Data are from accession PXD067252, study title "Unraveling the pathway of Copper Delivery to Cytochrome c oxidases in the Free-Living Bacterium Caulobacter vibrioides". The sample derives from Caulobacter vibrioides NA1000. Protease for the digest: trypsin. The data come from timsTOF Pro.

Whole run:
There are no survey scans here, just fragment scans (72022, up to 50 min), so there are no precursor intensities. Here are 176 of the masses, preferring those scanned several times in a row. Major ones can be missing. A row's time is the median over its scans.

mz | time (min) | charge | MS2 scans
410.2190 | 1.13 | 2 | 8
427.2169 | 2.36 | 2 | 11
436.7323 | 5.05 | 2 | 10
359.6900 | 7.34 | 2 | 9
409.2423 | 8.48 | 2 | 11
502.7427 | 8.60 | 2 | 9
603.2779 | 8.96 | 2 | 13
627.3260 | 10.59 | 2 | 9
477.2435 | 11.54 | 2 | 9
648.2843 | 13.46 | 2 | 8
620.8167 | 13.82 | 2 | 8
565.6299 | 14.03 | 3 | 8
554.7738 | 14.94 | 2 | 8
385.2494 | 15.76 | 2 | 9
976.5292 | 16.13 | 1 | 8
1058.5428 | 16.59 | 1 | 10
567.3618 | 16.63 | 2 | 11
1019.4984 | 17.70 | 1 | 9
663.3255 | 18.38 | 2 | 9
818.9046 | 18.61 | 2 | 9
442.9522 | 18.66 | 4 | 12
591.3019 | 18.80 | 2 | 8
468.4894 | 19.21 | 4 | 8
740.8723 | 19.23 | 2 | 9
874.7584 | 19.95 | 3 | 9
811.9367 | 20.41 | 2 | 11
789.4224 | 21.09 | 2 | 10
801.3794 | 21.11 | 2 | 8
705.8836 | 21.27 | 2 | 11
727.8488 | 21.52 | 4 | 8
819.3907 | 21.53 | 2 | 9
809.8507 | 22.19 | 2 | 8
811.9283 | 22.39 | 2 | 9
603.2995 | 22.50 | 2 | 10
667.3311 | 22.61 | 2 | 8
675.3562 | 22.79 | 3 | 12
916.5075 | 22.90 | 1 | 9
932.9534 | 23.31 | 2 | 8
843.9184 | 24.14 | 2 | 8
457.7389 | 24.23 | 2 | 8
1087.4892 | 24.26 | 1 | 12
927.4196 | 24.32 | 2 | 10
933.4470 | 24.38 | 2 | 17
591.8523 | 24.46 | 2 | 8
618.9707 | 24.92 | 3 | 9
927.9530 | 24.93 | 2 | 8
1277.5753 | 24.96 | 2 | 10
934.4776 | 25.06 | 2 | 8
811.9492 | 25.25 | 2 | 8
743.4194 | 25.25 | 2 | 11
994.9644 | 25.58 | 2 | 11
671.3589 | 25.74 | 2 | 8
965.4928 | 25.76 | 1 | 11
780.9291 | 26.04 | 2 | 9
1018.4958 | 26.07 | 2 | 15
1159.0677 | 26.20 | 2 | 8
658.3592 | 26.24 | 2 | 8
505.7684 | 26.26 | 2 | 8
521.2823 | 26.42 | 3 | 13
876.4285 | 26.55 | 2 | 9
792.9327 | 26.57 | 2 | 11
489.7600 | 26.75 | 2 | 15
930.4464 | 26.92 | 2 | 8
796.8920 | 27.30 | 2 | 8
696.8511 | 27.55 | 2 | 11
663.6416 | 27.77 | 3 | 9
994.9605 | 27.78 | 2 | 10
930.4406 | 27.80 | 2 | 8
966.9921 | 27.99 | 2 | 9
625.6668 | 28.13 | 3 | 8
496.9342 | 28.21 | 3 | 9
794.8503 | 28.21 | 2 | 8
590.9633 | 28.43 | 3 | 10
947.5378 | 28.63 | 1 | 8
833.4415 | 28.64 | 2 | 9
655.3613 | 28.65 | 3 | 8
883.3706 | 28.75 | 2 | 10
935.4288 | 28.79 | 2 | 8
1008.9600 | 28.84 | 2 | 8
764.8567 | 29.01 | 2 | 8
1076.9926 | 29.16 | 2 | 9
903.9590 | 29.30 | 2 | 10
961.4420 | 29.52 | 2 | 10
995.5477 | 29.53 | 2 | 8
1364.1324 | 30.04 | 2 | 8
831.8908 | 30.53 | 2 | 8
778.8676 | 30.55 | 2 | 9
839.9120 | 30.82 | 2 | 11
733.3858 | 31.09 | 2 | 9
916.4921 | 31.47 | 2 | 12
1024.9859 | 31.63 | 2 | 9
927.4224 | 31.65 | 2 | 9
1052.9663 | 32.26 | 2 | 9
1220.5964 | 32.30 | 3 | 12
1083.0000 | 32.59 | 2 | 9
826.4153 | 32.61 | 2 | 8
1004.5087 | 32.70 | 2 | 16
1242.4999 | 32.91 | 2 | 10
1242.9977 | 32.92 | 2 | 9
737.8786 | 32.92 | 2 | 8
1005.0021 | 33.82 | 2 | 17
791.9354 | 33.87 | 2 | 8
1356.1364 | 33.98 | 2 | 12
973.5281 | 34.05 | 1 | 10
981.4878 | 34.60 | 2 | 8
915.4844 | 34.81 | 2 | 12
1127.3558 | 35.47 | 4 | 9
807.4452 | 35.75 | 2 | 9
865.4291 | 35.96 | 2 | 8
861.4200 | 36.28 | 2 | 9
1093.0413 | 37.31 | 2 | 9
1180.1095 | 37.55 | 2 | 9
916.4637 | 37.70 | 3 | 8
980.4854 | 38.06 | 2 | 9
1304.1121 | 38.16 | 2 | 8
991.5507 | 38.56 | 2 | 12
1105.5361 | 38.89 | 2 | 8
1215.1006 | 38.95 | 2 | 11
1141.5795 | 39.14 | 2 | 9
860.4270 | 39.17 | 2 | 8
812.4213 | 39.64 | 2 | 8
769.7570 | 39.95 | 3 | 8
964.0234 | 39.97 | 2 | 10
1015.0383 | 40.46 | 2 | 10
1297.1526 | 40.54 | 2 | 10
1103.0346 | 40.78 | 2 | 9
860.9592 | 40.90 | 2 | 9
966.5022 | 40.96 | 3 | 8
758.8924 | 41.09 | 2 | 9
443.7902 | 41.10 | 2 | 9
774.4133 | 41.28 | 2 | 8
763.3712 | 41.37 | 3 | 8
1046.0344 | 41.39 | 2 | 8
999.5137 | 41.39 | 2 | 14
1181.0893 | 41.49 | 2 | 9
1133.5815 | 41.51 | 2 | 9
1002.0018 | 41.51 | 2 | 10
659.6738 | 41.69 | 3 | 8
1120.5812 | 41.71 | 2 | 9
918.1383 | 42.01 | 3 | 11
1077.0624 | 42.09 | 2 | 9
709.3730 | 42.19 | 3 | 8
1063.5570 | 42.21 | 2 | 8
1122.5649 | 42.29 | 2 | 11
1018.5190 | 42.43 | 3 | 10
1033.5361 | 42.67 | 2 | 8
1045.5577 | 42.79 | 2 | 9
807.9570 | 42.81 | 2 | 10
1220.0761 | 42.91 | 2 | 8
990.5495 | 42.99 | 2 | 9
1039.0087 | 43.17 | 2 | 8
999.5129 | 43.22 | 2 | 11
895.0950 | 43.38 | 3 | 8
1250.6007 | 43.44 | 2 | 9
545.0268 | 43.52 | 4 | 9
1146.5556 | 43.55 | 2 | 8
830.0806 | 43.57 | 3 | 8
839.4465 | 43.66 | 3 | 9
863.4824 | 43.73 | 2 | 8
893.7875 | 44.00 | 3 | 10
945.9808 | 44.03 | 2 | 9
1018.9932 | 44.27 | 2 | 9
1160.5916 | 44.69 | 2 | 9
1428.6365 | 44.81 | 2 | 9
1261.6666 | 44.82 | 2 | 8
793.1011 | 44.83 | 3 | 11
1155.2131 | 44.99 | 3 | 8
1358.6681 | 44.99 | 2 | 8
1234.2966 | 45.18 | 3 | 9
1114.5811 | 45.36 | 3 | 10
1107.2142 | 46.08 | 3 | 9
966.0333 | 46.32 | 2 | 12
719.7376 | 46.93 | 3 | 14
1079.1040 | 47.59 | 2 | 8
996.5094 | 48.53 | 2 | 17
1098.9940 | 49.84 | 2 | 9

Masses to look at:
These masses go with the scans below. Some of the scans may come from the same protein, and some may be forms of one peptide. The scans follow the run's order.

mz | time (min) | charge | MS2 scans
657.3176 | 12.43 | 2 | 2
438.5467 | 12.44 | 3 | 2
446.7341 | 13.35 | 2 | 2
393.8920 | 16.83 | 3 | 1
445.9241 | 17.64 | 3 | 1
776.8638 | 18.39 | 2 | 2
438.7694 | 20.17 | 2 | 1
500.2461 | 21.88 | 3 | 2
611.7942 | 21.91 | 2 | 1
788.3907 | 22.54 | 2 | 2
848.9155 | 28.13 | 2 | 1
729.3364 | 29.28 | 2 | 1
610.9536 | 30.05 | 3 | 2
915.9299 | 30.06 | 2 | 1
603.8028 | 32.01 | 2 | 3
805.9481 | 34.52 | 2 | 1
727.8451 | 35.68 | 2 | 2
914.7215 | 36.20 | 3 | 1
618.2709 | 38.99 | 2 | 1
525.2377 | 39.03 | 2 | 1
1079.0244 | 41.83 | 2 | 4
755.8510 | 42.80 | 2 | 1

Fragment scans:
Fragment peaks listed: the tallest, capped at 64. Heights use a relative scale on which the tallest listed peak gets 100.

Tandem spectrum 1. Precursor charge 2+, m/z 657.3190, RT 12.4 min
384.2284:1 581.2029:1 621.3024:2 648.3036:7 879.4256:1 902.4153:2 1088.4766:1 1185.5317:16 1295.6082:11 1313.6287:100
Peptide: KPGESGHSVMER
Match confidence: probable, 90%
From: diguanylate cyclase (dgcB, A0A0H3CAN8)
Peak labels: [(1313.6287, "precursor"), (1185.5317, "y11"), (902.4153, "y8"), (621.3024, "y5"), (1088.4766, "y10"), (879.4256, "b9")]

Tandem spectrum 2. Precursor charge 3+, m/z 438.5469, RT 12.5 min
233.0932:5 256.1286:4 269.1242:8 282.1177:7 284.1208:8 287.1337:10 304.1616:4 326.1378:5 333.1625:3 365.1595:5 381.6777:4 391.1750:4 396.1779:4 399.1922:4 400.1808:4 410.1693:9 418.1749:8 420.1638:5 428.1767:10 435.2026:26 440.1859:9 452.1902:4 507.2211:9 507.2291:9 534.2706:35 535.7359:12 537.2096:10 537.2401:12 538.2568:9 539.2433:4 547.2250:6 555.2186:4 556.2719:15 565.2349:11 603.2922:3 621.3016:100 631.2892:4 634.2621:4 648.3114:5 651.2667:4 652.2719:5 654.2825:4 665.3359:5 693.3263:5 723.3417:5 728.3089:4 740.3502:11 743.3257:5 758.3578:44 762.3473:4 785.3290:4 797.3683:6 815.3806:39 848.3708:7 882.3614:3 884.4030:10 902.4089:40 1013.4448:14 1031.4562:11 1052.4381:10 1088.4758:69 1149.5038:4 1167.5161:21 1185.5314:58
The same neutral mass as scan 1, at another charge and at about the same time. Shared peaks include scan 1's y5, y8, y10 and y11.
Peptide: KPGESGHSVMER
Match confidence: confident, 99%
From: diguanylate cyclase (dgcB, A0A0H3CAN8)
Peak labels: [(621.3016, "y5"), (1088.4758, "y10"), (1185.5314, "y11"), (758.3578, "y6"), (902.4089, "y8"), (815.3806, "y7"), (534.2706, "y4"), (435.2026, "y3"), (1167.5161, "y11-H2O"), (556.2719, "b6"), (1013.4448, "y9-H2O"), (535.7359, "y10-H2O^2+"), (740.3502, "y6-H2O"), (1031.4562, "y9"), (565.2349, "internal PGESGH"), (287.1337, "y2-NH3"), (884.4030, "y8-H2O"), (428.1767, "internal PGESG"), (507.2291, "y9-H2O^2+"), (538.2568, "b6-H2O"), (418.1749, "y3-NH3"), (282.1177, "internal SGH"), (797.3683, "y7-H2O"), (693.3263, "b7"), (665.3359, "a7"), (762.3473, "b8-H2O"), (381.6777, "b8-H2O^2+"), (539.2433, "b6-NH3"), (304.1616, "y2"), (399.1922, "y7-H2O^2+"), (603.2922, "y5-H2O")]

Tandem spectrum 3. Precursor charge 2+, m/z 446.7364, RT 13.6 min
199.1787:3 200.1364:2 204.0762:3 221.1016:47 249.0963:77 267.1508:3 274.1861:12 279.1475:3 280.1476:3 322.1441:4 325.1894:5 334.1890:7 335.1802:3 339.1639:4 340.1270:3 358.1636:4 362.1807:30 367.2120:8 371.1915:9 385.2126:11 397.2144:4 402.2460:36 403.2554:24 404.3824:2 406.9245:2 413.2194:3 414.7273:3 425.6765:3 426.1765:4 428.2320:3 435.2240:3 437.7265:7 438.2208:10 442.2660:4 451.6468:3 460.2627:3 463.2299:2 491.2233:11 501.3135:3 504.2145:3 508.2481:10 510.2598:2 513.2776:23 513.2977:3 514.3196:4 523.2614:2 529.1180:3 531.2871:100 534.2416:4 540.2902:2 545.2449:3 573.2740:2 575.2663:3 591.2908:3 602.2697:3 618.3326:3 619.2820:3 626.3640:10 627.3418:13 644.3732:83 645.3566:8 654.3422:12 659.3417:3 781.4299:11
Peptide: [-18.0106]-EHLEQVR
Match confidence: probable, 90%
From: diguanylate cyclase (dgcB, A0A0H3CAN8)
Peak labels: [(531.2871, "y4"), (644.3732, "y5"), (249.0963, "b2"), (221.1016, "a2"), (402.2460, "y3"), (362.1807, "b3"), (513.2776, "y4-H2O"), (627.3418, "y5-NH3"), (274.1861, "y2"), (491.2233, "b4"), (781.4299, "y6"), (438.2208, "precursor-NH3^2+"), (508.2481, "internal HLEQ"), (626.3640, "y5-H2O"), (371.1915, "internal LEQ"), (437.7265, "precursor-H2O^2+"), (334.1890, "a3"), (591.2908, "a5"), (619.2820, "b5"), (463.2299, "a4")]

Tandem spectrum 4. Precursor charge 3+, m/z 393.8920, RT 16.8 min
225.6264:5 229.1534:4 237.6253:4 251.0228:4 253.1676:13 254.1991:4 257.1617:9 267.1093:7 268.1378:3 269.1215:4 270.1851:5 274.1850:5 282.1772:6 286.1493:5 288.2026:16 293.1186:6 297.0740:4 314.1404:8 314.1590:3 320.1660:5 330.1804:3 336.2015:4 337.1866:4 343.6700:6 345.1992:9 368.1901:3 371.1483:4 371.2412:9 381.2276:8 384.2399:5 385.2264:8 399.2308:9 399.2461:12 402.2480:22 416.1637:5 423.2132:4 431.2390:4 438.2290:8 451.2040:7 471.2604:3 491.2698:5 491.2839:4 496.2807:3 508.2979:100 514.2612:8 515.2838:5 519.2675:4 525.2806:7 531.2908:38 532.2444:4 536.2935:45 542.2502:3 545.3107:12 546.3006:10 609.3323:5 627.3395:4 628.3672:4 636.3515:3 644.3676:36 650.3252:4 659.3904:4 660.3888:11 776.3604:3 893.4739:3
Compared with scan 3, this peptide measures about 287.20 Da heavier. The peaks in common include that scan's y2, y3, y4 and y5. Shifted by that mass: scan 3's b2 to 536.2935 (b4 here).
Peptide: LREHLEQVR
Match confidence: confident, 99%
From: diguanylate cyclase (dgcB, A0A0H3CAN8)
Peak labels: [(508.2979, "a4"), (536.2935, "b4"), (531.2908, "y4"), (644.3676, "y5"), (402.2480, "y3"), (253.1676, "b2-NH3"), (371.2412, "a3"), (257.1617, "y2-NH3"), (399.2308, "b3"), (381.2276, "b3-H2O"), (385.2264, "y3-NH3"), (514.2612, "y4-NH3"), (525.2806, "y8-NH3^2+"), (274.1850, "y2"), (627.3395, "y5-NH3"), (519.2675, "b4-NH3")]

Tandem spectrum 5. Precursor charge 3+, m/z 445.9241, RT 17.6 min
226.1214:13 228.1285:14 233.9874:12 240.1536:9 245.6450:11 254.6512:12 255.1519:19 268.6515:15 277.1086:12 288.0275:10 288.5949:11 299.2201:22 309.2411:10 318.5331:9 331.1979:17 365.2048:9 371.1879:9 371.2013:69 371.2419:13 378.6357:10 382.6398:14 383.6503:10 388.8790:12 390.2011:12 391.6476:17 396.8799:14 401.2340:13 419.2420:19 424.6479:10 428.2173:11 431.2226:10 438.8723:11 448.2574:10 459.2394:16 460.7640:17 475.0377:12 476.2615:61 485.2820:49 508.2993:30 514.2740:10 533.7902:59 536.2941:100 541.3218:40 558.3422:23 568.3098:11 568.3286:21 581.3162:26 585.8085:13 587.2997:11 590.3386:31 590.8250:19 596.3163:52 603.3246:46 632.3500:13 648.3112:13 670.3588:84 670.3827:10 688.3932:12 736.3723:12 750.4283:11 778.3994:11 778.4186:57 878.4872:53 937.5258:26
Peptide: LREHLEQVRR
Match confidence: probable, 90%
From: diguanylate cyclase (dgcB, A0A0H3CAN8)
Peak labels: [(536.2941, "b4"), (670.3588, "y5-NH3"), (533.7902, "y8^2+"), (778.4186, "b6"), (603.3246, "y9-NH3^2+"), (541.3218, "y4-NH3"), (508.2993, "a4"), (937.5258, "y7"), (558.3422, "y4"), (460.7640, "y7-NH3^2+"), (268.6515, "b4^2+"), (632.3500, "b5-NH3"), (371.2419, "a3"), (750.4283, "a6")]
Looks chimeric with: RVDPQHQGPFR/3 at m/z 446.23, with b3 371.2013, y3 419.2420, y4 476.2615, b5 596.3163

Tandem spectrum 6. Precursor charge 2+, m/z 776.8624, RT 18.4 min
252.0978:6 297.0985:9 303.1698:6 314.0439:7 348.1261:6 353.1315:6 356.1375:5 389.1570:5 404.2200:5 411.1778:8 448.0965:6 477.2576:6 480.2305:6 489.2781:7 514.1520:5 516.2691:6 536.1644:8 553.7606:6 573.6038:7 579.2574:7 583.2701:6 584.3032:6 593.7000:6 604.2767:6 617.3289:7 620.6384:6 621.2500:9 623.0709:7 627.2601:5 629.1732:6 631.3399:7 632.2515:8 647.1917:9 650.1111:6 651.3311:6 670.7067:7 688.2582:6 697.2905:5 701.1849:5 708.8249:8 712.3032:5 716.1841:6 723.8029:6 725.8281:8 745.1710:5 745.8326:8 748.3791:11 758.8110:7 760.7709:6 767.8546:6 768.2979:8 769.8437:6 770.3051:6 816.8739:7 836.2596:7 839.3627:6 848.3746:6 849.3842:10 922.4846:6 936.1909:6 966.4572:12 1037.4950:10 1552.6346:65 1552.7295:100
Peptide: QTTGQAGDYQVEGAK
Match confidence: probable, 90%
From: Acetyl-coenzyme A synthetase (CCNA_03209, A0A0H3CCN3)
Peak labels: [(1552.7295, "precursor"), (966.4572, "y9"), (1037.4950, "y10"), (631.3399, "y6"), (303.1698, "a3"), (767.8546, "precursor-H2O^2+"), (583.2701, "y11^2+"), (404.2200, "y4")]

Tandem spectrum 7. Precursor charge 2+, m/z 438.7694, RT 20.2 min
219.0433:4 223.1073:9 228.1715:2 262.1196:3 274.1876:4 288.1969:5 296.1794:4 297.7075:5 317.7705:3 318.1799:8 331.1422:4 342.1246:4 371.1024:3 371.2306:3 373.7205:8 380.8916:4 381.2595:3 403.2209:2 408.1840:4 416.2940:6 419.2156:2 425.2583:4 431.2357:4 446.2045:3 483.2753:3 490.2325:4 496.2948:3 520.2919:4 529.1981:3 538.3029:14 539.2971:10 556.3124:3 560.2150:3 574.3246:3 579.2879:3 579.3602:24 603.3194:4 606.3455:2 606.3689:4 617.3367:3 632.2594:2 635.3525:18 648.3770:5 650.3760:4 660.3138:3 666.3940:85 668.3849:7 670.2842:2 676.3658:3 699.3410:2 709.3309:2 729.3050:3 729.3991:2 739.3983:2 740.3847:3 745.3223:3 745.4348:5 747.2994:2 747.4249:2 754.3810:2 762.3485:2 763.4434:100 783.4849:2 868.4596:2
Peptide: IPSYLRK
Match confidence: confident, 99%
From: Very-long-chain acyl-CoA synthetase (CCNA_02384, A0A0H3CAI6)
Peak labels: [(763.4434, "y6"), (666.3940, "y5"), (579.3602, "y4"), (373.7205, "y6-NH3^2+"), (416.2940, "y3"), (648.3770, "y5-H2O"), (745.4348, "y6-H2O"), (574.3246, "b5"), (556.3124, "b5-H2O"), (617.3367, "internal PSYLR")]

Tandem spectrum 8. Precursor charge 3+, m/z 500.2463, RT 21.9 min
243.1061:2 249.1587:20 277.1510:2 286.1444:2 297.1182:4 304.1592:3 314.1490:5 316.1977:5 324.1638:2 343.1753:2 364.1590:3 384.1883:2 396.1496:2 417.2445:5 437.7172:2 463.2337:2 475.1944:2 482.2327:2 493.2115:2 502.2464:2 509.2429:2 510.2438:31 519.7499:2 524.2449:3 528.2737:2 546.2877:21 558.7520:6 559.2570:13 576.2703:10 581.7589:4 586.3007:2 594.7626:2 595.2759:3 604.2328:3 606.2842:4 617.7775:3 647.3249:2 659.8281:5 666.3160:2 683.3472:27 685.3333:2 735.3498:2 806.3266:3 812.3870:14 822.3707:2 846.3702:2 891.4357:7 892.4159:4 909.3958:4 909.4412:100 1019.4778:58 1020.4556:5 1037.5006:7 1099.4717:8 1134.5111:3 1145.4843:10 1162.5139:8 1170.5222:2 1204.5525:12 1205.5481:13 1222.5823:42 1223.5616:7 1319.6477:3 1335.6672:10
Peptide: YLANQPEHELER
Match confidence: confident, 99%
From: Very-long-chain acyl-CoA synthetase (CCNA_02384, A0A0H3CAI6)
Peak labels: [(909.4412, "y7"), (1019.4778, "y8-H2O"), (1222.5823, "y10"), (510.2438, "y8-H2O^2+"), (683.3472, "y5"), (546.2877, "y4"), (249.1587, "a2"), (812.3870, "y6"), (1205.5481, "y10-NH3"), (1335.6672, "y11"), (576.2703, "y9^2+"), (1037.5006, "y8"), (891.4357, "y7-H2O"), (659.8281, "y11-NH3^2+"), (417.2445, "y3"), (892.4159, "y7-NH3"), (606.2842, "internal PEHEL"), (304.1592, "y2"), (1134.5111, "y9-NH3"), (364.1590, "internal PEH"), (528.2737, "y4-H2O"), (243.1061, "internal NQ"), (277.1510, "b2"), (666.3160, "y5-NH3"), (396.1496, "internal EHE")]

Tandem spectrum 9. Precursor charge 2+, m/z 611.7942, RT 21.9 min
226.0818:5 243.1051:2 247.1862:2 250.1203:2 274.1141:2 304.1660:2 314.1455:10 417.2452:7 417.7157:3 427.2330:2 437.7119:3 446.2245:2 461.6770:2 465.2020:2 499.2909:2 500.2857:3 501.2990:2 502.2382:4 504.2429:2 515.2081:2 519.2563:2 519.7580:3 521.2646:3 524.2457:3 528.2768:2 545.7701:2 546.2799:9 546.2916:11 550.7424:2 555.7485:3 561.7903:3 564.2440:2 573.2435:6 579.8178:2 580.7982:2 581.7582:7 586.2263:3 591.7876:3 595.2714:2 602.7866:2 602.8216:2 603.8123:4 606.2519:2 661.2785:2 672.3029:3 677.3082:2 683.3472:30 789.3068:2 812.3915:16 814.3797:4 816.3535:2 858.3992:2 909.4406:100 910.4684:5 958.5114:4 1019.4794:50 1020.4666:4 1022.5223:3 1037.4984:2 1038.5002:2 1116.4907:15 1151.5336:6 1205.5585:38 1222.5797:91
Compared with scan 8, the neutral mass is about 276.14 Da lighter. Recurring here: that scan's y2, y3, y4, y5, y6, y7 and y8.
Peptide: ANQPEHELER
Match confidence: confident, 99%
From: Very-long-chain acyl-CoA synthetase (CCNA_02384, A0A0H3CAI6)
Peak labels: [(909.4406, "y7"), (1222.5797, "precursor"), (1019.4794, "y8-H2O"), (683.3472, "y5"), (812.3915, "y6"), (546.2916, "y4"), (314.1455, "b3"), (417.2452, "y3"), (1151.5336, "y9"), (1020.4666, "y8-NH3"), (528.2768, "y4-H2O"), (1038.5002, "y8 isotope"), (1037.4984, "y8"), (304.1660, "y2"), (677.3082, "b6"), (446.2245, "y7-H2O^2+"), (789.3068, "b7-NH3"), (519.2563, "y8^2+"), (602.7866, "precursor-H2O^2+")]

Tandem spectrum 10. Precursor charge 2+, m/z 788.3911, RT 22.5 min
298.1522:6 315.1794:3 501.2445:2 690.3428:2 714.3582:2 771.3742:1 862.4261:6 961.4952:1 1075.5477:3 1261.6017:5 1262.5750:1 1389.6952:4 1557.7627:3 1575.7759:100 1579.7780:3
Peptide: WKGENVATSEVAER
Match confidence: probable, 90%
From: Very-long-chain acyl-CoA synthetase (CCNA_02384, A0A0H3CAI6)
Peak labels: [(1575.7759, "precursor"), (298.1522, "b2-NH3"), (862.4261, "y8"), (1261.6017, "y12"), (1389.6952, "y13"), (315.1794, "b2"), (1075.5477, "y10"), (690.3428, "y6"), (714.3582, "b6"), (501.2445, "b4"), (961.4952, "y9")]

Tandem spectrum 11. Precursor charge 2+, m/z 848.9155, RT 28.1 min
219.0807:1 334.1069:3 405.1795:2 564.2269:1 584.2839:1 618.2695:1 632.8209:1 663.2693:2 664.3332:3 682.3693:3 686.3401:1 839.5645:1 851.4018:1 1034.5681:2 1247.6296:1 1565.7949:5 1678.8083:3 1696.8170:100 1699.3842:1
Peptide: MSDVETTLRGPEAYK
Match confidence: probable, 90%
From: diguanylate cyclase (dgcB, A0A0H3CAN8)
Peak labels: [(1565.7949, "y14"), (334.1069, "b3"), (664.3332, "y6"), (682.3693, "y12^2+"), (1034.5681, "y9"), (663.2693, "b6"), (1247.6296, "y11-NH3"), (219.0807, "b2")]

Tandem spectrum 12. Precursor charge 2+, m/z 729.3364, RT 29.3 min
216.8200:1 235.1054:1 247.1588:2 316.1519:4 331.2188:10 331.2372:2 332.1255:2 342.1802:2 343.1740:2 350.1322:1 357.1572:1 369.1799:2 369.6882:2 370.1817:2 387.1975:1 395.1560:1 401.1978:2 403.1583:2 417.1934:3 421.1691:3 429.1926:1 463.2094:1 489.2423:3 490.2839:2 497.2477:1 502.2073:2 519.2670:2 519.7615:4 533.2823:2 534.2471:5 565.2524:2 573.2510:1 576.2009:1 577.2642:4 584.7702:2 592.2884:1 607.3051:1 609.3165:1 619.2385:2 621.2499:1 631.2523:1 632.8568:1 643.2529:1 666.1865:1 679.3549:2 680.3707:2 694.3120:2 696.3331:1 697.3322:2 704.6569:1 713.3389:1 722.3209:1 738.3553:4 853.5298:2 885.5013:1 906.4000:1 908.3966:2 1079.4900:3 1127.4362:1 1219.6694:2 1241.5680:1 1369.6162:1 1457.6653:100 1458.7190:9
Peptide: AFSDLADEYDRR
Match confidence: probable, 90%
From: Acetyl-coenzyme A synthetase (CCNA_03209, A0A0H3CCN3)
Peak labels: [(1457.6653, "precursor"), (331.2188, "y2"), (534.2471, "b5"), (738.3553, "y5"), (421.1691, "b4"), (403.1583, "b4-H2O"), (1127.4362, "b10"), (1369.6162, "y11-NH3"), (592.2884, "y4-NH3"), (609.3165, "y4"), (906.4000, "y7-H2O")]

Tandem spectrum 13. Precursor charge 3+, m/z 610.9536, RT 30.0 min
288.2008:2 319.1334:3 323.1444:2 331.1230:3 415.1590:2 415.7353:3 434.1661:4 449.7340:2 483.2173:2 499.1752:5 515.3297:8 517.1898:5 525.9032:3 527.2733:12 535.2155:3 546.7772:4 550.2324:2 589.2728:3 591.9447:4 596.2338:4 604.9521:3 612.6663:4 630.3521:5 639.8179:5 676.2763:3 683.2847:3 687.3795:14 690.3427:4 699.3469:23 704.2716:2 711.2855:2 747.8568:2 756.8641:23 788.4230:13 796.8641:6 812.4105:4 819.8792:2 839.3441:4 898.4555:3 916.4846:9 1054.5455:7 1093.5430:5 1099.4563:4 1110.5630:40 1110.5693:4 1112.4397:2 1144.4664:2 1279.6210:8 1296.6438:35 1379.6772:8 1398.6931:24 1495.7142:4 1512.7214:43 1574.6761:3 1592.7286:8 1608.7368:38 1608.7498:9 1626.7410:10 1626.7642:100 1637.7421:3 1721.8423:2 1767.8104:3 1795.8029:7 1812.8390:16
Peptide: GFNDTWGHQTGDQVIR
Match confidence: confident, 99%
From: diguanylate cyclase (dgcB, A0A0H3CAN8)
Peak labels: [(1626.7642, "y14"), (1512.7214, "y13"), (1110.5630, "y10"), (1296.6438, "y11"), (756.8641, "y13^2+"), (699.3469, "y12^2+"), (687.3795, "y6"), (788.4230, "y7"), (527.2733, "y9^2+"), (916.4846, "y8"), (1608.7498, "y14-H2O"), (515.3297, "y4"), (1379.6772, "y12-H2O"), (1279.6210, "y11-NH3"), (1093.5430, "y10-NH3"), (639.8179, "y11-H2O^2+"), (630.3521, "y5"), (591.9447, "y15^3+"), (546.7772, "y10-H2O^2+"), (690.3427, "y12-H2O^2+"), (1495.7142, "y13-NH3"), (434.1661, "b4"), (535.2155, "b5"), (331.1230, "internal NDT"), (604.9521, "precursor-H2O^3+"), (288.2008, "y2"), (449.7340, "y8-H2O^2+"), (323.1444, "internal GHQ"), (819.8792, "b15-H2O^2+"), (747.8568, "y13-H2O^2+"), (1144.4664, "b10"), (704.2716, "b6-NH3")]

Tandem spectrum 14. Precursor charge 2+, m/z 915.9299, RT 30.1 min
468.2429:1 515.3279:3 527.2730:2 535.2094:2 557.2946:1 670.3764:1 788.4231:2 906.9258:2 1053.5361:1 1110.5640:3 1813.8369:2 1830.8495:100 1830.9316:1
Same neutral mass as scan 13, in a different charge state and at about the same time. The peaks in common include scan 13's b5, y4, y7, y9^2+ and y10.
Peptide: GFNDTWGHQTGDQVIR
Match confidence: probable, 90%
From: diguanylate cyclase (dgcB, A0A0H3CAN8)
Peak labels: [(1830.8495, "precursor"), (1110.5640, "y10"), (515.3279, "y4"), (527.2730, "y9^2+"), (906.9258, "precursor-H2O^2+"), (535.2094, "b5"), (788.4231, "y7"), (1053.5361, "y9")]

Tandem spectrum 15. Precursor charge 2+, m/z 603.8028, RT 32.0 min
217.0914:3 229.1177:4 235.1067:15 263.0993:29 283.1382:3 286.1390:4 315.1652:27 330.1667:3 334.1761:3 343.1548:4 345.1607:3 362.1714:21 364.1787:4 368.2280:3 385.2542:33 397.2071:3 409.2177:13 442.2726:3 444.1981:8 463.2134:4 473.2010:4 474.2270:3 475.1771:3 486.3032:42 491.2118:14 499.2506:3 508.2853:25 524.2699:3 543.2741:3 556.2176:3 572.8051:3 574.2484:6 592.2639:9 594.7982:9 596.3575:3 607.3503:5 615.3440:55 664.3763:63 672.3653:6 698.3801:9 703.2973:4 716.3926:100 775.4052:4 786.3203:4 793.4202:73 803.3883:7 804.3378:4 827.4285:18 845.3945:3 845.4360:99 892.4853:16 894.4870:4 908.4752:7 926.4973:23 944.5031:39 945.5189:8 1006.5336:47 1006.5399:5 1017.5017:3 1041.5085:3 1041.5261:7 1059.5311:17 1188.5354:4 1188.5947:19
Peptide: FDVETETPIR
Match confidence: confident, 99%
From: Very-long-chain acyl-CoA synthetase (CCNA_02384, A0A0H3CAI6)
Peak labels: [(716.3926, "y6"), (845.4360, "y7"), (615.3440, "y5"), (486.3032, "y4"), (944.5031, "y8"), (385.2542, "y3"), (263.0993, "b2"), (926.4973, "y8-H2O"), (362.1714, "b3"), (827.4285, "y7-H2O"), (1059.5311, "y9"), (235.1067, "a2"), (491.2118, "b4"), (594.7982, "precursor-H2O^2+"), (698.3801, "y6-H2O"), (592.2639, "b5"), (1041.5261, "y9-H2O"), (574.2484, "b5-H2O"), (804.3378, "b7-H2O"), (229.1177, "internal VE"), (703.2973, "b6-H2O"), (473.2010, "b4-H2O"), (330.1667, "internal VET"), (368.2280, "y3-NH3"), (334.1761, "a3")]
Looks chimeric with: TVNVEGVVAYR/2 at m/z 603.83, with b3 315.1652, y3 409.2177, y4 508.2853, b5 543.2741, y6 664.3763, y7 793.4202, y8 892.4853, y9 1006.5336

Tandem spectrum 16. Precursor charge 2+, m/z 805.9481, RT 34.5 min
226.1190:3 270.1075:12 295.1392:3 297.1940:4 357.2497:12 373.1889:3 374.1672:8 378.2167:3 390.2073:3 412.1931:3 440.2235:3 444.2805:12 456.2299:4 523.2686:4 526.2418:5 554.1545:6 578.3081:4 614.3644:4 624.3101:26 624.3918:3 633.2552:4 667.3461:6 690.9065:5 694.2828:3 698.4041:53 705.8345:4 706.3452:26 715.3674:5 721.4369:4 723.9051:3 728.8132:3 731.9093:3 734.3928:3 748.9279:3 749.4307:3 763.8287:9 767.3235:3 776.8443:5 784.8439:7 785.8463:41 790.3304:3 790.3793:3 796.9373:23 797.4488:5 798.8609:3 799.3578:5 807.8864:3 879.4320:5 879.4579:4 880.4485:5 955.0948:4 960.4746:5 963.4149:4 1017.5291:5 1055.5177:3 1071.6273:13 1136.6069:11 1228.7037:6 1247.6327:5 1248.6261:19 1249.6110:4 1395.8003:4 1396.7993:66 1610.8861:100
Peptide: NTPAGVHTLYISPLK
Match confidence: probable, 90%
From: ATP-dependent helicase (CCNA_02121, A0A0H3C9U7)
Peak labels: [(1610.8861, "precursor"), (698.4041, "y13^2+"), (796.9373, "precursor-H2O^2+"), (1071.6273, "y9"), (444.2805, "y4"), (357.2497, "y3"), (667.3461, "b13-H2O^2+"), (1395.8003, "y13"), (614.3644, "y11^2+"), (295.1392, "b3-H2O"), (749.4307, "y14^2+ isotope"), (226.1190, "internal PAG"), (748.9279, "y14^2+")]

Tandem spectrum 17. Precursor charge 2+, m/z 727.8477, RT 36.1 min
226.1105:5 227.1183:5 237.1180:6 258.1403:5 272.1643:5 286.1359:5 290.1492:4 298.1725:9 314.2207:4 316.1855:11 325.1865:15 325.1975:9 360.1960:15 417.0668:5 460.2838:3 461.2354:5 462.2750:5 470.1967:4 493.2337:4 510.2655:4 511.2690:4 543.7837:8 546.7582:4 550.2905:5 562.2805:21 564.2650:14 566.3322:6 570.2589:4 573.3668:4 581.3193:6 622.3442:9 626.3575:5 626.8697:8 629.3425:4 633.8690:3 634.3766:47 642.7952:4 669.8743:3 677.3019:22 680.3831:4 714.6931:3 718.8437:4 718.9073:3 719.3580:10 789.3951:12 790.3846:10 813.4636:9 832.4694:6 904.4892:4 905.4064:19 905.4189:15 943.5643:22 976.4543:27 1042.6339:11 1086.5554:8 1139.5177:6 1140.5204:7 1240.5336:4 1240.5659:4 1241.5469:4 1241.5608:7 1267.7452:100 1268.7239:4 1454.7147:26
Peptide: TITYADLDAMANR
Match confidence: confident, 99%
From: Very-long-chain acyl-CoA synthetase (CCNA_02384, A0A0H3CAI6)
Peak labels: [(976.4543, "y9"), (677.3019, "y6"), (562.2805, "y5"), (360.1960, "y3"), (905.4189, "y8"), (316.1855, "b3"), (790.3846, "y7"), (298.1725, "b3-H2O"), (1140.5204, "y10 isotope"), (1139.5177, "y10"), (550.2905, "b5"), (461.2354, "b4-H2O"), (570.2589, "y10^2+"), (718.8437, "precursor-H2O^2+"), (1240.5659, "y11")]

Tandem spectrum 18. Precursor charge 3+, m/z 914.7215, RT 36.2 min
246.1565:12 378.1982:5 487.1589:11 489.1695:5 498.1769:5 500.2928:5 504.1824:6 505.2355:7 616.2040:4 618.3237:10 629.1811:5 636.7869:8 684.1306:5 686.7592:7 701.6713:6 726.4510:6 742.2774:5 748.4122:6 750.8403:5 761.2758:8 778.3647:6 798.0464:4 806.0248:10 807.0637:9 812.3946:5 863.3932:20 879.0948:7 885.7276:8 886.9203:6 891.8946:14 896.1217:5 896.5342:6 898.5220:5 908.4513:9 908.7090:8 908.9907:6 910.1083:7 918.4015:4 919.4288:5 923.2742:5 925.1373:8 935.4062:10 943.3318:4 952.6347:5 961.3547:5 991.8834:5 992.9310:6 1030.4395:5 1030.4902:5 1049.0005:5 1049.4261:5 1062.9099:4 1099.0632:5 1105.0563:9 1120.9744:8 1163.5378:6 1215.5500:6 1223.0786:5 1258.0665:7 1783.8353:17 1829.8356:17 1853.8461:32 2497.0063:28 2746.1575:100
Peptide: GPDGC[+57.0215]C[+57.0215]IEAGPDEIGEC[+57.0215]IGHIGSDAR
Match confidence: likely, 75%
Other candidates: GPDGC[+57.0215]C[+57.0215]IEAGPEEVGEC[+57.0215]IGHIGSDAR (unlikely, 15%)
The evidence is split between these peptides.
Peak labels under the best match: [(1853.8461, "y18"), (2497.0063, "b24"), (863.3932, "y16^2+"), (891.8946, "y17^2+"), (246.1565, "y2"), (487.1589, "b5"), (618.3237, "y6"), (908.4513, "y9-NH3"), (908.7090, "precursor-H2O^3+"), (505.2355, "y5"), (378.1982, "y7^2+"), (742.2774, "b7-H2O"), (812.3946, "y8"), (629.1811, "b6-H2O"), (1062.9099, "b20^2+")]

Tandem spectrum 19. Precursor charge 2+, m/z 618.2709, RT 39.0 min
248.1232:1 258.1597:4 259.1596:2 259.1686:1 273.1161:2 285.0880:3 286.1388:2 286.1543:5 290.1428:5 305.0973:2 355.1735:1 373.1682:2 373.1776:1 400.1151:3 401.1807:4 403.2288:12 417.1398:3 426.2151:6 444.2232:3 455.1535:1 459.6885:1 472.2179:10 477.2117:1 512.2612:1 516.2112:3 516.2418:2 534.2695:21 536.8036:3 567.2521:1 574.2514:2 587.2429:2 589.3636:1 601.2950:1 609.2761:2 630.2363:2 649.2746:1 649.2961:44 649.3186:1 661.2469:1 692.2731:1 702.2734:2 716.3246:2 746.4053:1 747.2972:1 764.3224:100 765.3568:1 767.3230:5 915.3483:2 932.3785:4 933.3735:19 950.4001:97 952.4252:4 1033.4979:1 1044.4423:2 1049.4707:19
Peptide: ADVWDDMLDR
Match confidence: confident, 99%
From: Very-long-chain acyl-CoA synthetase (CCNA_02384, A0A0H3CAI6)
Peak labels: [(764.3224, "y6"), (950.4001, "y7"), (649.2961, "y5"), (534.2695, "y4"), (1049.4707, "y8"), (933.3735, "y7-NH3"), (403.2288, "y3"), (472.2179, "b4"), (286.1543, "internal VW"), (290.1428, "y2"), (258.1597, "internal VW-CO"), (401.1807, "internal DVW"), (444.2232, "a4"), (417.1398, "internal WDD"), (516.2112, "internal DVWD"), (702.2734, "b6"), (286.1388, "b3"), (587.2429, "b5"), (273.1161, "y2-NH3"), (747.2972, "y6-NH3")]

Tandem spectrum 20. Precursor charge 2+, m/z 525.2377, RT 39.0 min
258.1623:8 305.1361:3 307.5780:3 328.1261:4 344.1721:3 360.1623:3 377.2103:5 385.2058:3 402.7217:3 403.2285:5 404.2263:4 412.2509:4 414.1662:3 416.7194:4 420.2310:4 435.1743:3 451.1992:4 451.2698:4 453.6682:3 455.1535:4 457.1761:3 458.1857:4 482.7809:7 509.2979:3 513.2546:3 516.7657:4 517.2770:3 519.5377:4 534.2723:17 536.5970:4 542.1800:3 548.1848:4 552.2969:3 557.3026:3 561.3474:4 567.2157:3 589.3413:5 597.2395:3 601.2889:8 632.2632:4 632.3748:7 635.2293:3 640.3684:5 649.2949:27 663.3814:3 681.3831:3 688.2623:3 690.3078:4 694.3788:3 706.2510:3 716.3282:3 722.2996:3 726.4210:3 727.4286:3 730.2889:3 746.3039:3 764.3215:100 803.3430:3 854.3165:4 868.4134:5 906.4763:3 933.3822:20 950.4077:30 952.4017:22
Against scan 19, the neutral mass is about 186.07 Da lighter. The peaks in common include scan 19's y3, y4, y5, y6 and y7.
Peptide: VWDDMLDR
Match confidence: confident, 99%
From: Very-long-chain acyl-CoA synthetase (CCNA_02384, A0A0H3CAI6)
Peak labels: [(764.3215, "y6"), (950.4077, "y7"), (649.2949, "y5"), (933.3822, "y7-NH3"), (534.2723, "y4"), (258.1623, "a2"), (403.2285, "y3"), (632.2632, "y5-NH3"), (746.3039, "y6-H2O")]

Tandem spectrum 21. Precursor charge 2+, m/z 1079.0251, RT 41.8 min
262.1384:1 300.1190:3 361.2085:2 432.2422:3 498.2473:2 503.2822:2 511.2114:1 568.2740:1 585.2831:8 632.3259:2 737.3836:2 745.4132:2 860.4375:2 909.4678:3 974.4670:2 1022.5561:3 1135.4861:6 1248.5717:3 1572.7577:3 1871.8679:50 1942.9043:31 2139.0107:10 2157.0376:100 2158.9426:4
Peptide: TIAPDSPNLIC[+57.0215]DDLEAAVDK
Match confidence: confident, 99%
From: Very-long-chain acyl-CoA synthetase (CCNA_02384, A0A0H3CAI6)
Peak labels: [(2157.0376, "precursor"), (1871.8679, "y17"), (1942.9043, "y18"), (585.2831, "b6"), (1135.4861, "y10"), (1022.5561, "b10"), (1572.7577, "y14"), (1248.5717, "y11"), (300.1190, "internal PDS"), (432.2422, "y4"), (909.4678, "b9"), (632.3259, "y6"), (361.2085, "y3"), (503.2822, "y5"), (745.4132, "y7"), (498.2473, "b5"), (860.4375, "y8"), (262.1384, "y2"), (511.2114, "internal PDSPN")]

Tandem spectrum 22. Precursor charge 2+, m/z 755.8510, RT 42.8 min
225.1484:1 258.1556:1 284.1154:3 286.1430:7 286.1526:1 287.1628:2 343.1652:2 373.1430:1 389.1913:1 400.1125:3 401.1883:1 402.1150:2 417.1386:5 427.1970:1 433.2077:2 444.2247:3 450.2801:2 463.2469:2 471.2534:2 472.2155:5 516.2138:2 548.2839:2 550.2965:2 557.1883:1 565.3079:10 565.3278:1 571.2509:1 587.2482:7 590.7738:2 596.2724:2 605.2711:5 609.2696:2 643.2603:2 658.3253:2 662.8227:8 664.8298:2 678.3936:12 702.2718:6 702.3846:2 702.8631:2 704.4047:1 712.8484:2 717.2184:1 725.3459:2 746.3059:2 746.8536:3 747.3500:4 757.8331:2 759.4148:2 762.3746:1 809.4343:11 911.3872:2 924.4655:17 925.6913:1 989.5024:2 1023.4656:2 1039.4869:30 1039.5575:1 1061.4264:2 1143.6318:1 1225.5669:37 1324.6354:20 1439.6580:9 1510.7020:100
Compared with scan 19, the neutral mass is about 275.16 Da heavier. The peaks in common include scan 19's b3, b4, b5 and b6. Shifted by that mass: scan 19's y2 to 565.3079 (y4 here), y3 to 678.3936 (y5 here), y4 to 809.4343 (y6 here), y5 to 924.4655 (y7 here), y6 to 1039.4869 (y8 here).
Peptide: ADVWDDMLDRFK
Match confidence: confident, 99%
From: Very-long-chain acyl-CoA synthetase (CCNA_02384, A0A0H3CAI6)
Peak labels: [(1510.7020, "precursor"), (1225.5669, "y9"), (1039.4869, "y8"), (1324.6354, "y10"), (924.4655, "y7"), (678.3936, "y5"), (809.4343, "y6"), (565.3079, "y4"), (1439.6580, "y11"), (662.8227, "y10^2+"), (587.2482, "b5"), (286.1430, "b3"), (702.2718, "b6"), (417.1386, "internal WDD"), (472.2155, "b4"), (747.3500, "precursor-NH3^2+"), (746.8536, "precursor-H2O^2+"), (444.2247, "a4"), (450.2801, "y3"), (609.2696, "b10^2+"), (548.2839, "y4-NH3"), (1061.4264, "b9"), (286.1526, "internal VW")]

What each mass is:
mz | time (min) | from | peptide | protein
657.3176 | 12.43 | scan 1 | KPGESGHSVMER | dgcB
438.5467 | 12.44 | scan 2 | KPGESGHSVMER | dgcB
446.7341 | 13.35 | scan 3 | [-18.0106]-EHLEQVR | dgcB
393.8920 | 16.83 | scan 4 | LREHLEQVR | dgcB
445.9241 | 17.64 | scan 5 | LREHLEQVRR | dgcB
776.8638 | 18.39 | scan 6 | QTTGQAGDYQVEGAK | Acetyl-coenzyme A synthetase (A0A0H3CCN3)
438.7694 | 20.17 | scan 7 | IPSYLRK | Very-long-chain acyl-CoA synthetase (A0A0H3CAI6)
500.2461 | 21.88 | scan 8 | YLANQPEHELER | Very-long-chain acyl-CoA synthetase (A0A0H3CAI6)
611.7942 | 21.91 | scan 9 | ANQPEHELER | Very-long-chain acyl-CoA synthetase (A0A0H3CAI6)
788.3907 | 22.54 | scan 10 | WKGENVATSEVAER | Very-long-chain acyl-CoA synthetase (A0A0H3CAI6)
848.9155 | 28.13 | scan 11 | MSDVETTLRGPEAYK | dgcB
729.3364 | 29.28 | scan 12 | AFSDLADEYDRR | Acetyl-coenzyme A synthetase (A0A0H3CCN3)
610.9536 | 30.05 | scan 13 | GFNDTWGHQTGDQVIR | dgcB
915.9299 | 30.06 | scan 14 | GFNDTWGHQTGDQVIR | dgcB
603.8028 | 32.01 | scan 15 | FDVETETPIR | Very-long-chain acyl-CoA synthetase (A0A0H3CAI6)
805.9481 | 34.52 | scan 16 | NTPAGVHTLYISPLK | ATP-dependent helicase (A0A0H3C9U7)
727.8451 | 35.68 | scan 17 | TITYADLDAMANR | Very-long-chain acyl-CoA synthetase (A0A0H3CAI6)
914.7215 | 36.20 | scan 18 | GPDGC[+57.0215]C[+57.0215]IEAGPDEIGEC[+57.0215]IGHIGSDAR (uncertain) | -
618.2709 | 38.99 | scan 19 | ADVWDDMLDR | Very-long-chain acyl-CoA synthetase (A0A0H3CAI6)
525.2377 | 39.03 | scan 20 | VWDDMLDR | Very-long-chain acyl-CoA synthetase (A0A0H3CAI6)
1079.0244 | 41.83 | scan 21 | TIAPDSPNLIC[+57.0215]DDLEAAVDK | Very-long-chain acyl-CoA synthetase (A0A0H3CAI6)
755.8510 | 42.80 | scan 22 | ADVWDDMLDRFK | Very-long-chain acyl-CoA synthetase (A0A0H3CAI6)

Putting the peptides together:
- Scans 1, 2, 3, 4, 5, 11, 13 and 14: 6 peptides of diguanylate cyclase (dgcB, A0A0H3CAN8). These scans cover residues 1-15, 169-178, 224-239 and 313-324 of its 353 residues.
- Scans 6 and 12: 2 peptides of Acetyl-coenzyme A synthetase (CCNA_03209, A0A0H3CCN3). These scans cover residues 149-160 and 372-386 of its 407 residues.
- Scans 7, 8, 9, 10, 15, 17, 19, 20, 21 and 22: 10 peptides of Very-long-chain acyl-CoA synthetase (CCNA_02384, A0A0H3CAI6). These scans cover residues 26-45, 58-70, 296-307, 321-332, 362-368, 377-386 and 466-479 of its 596 residues.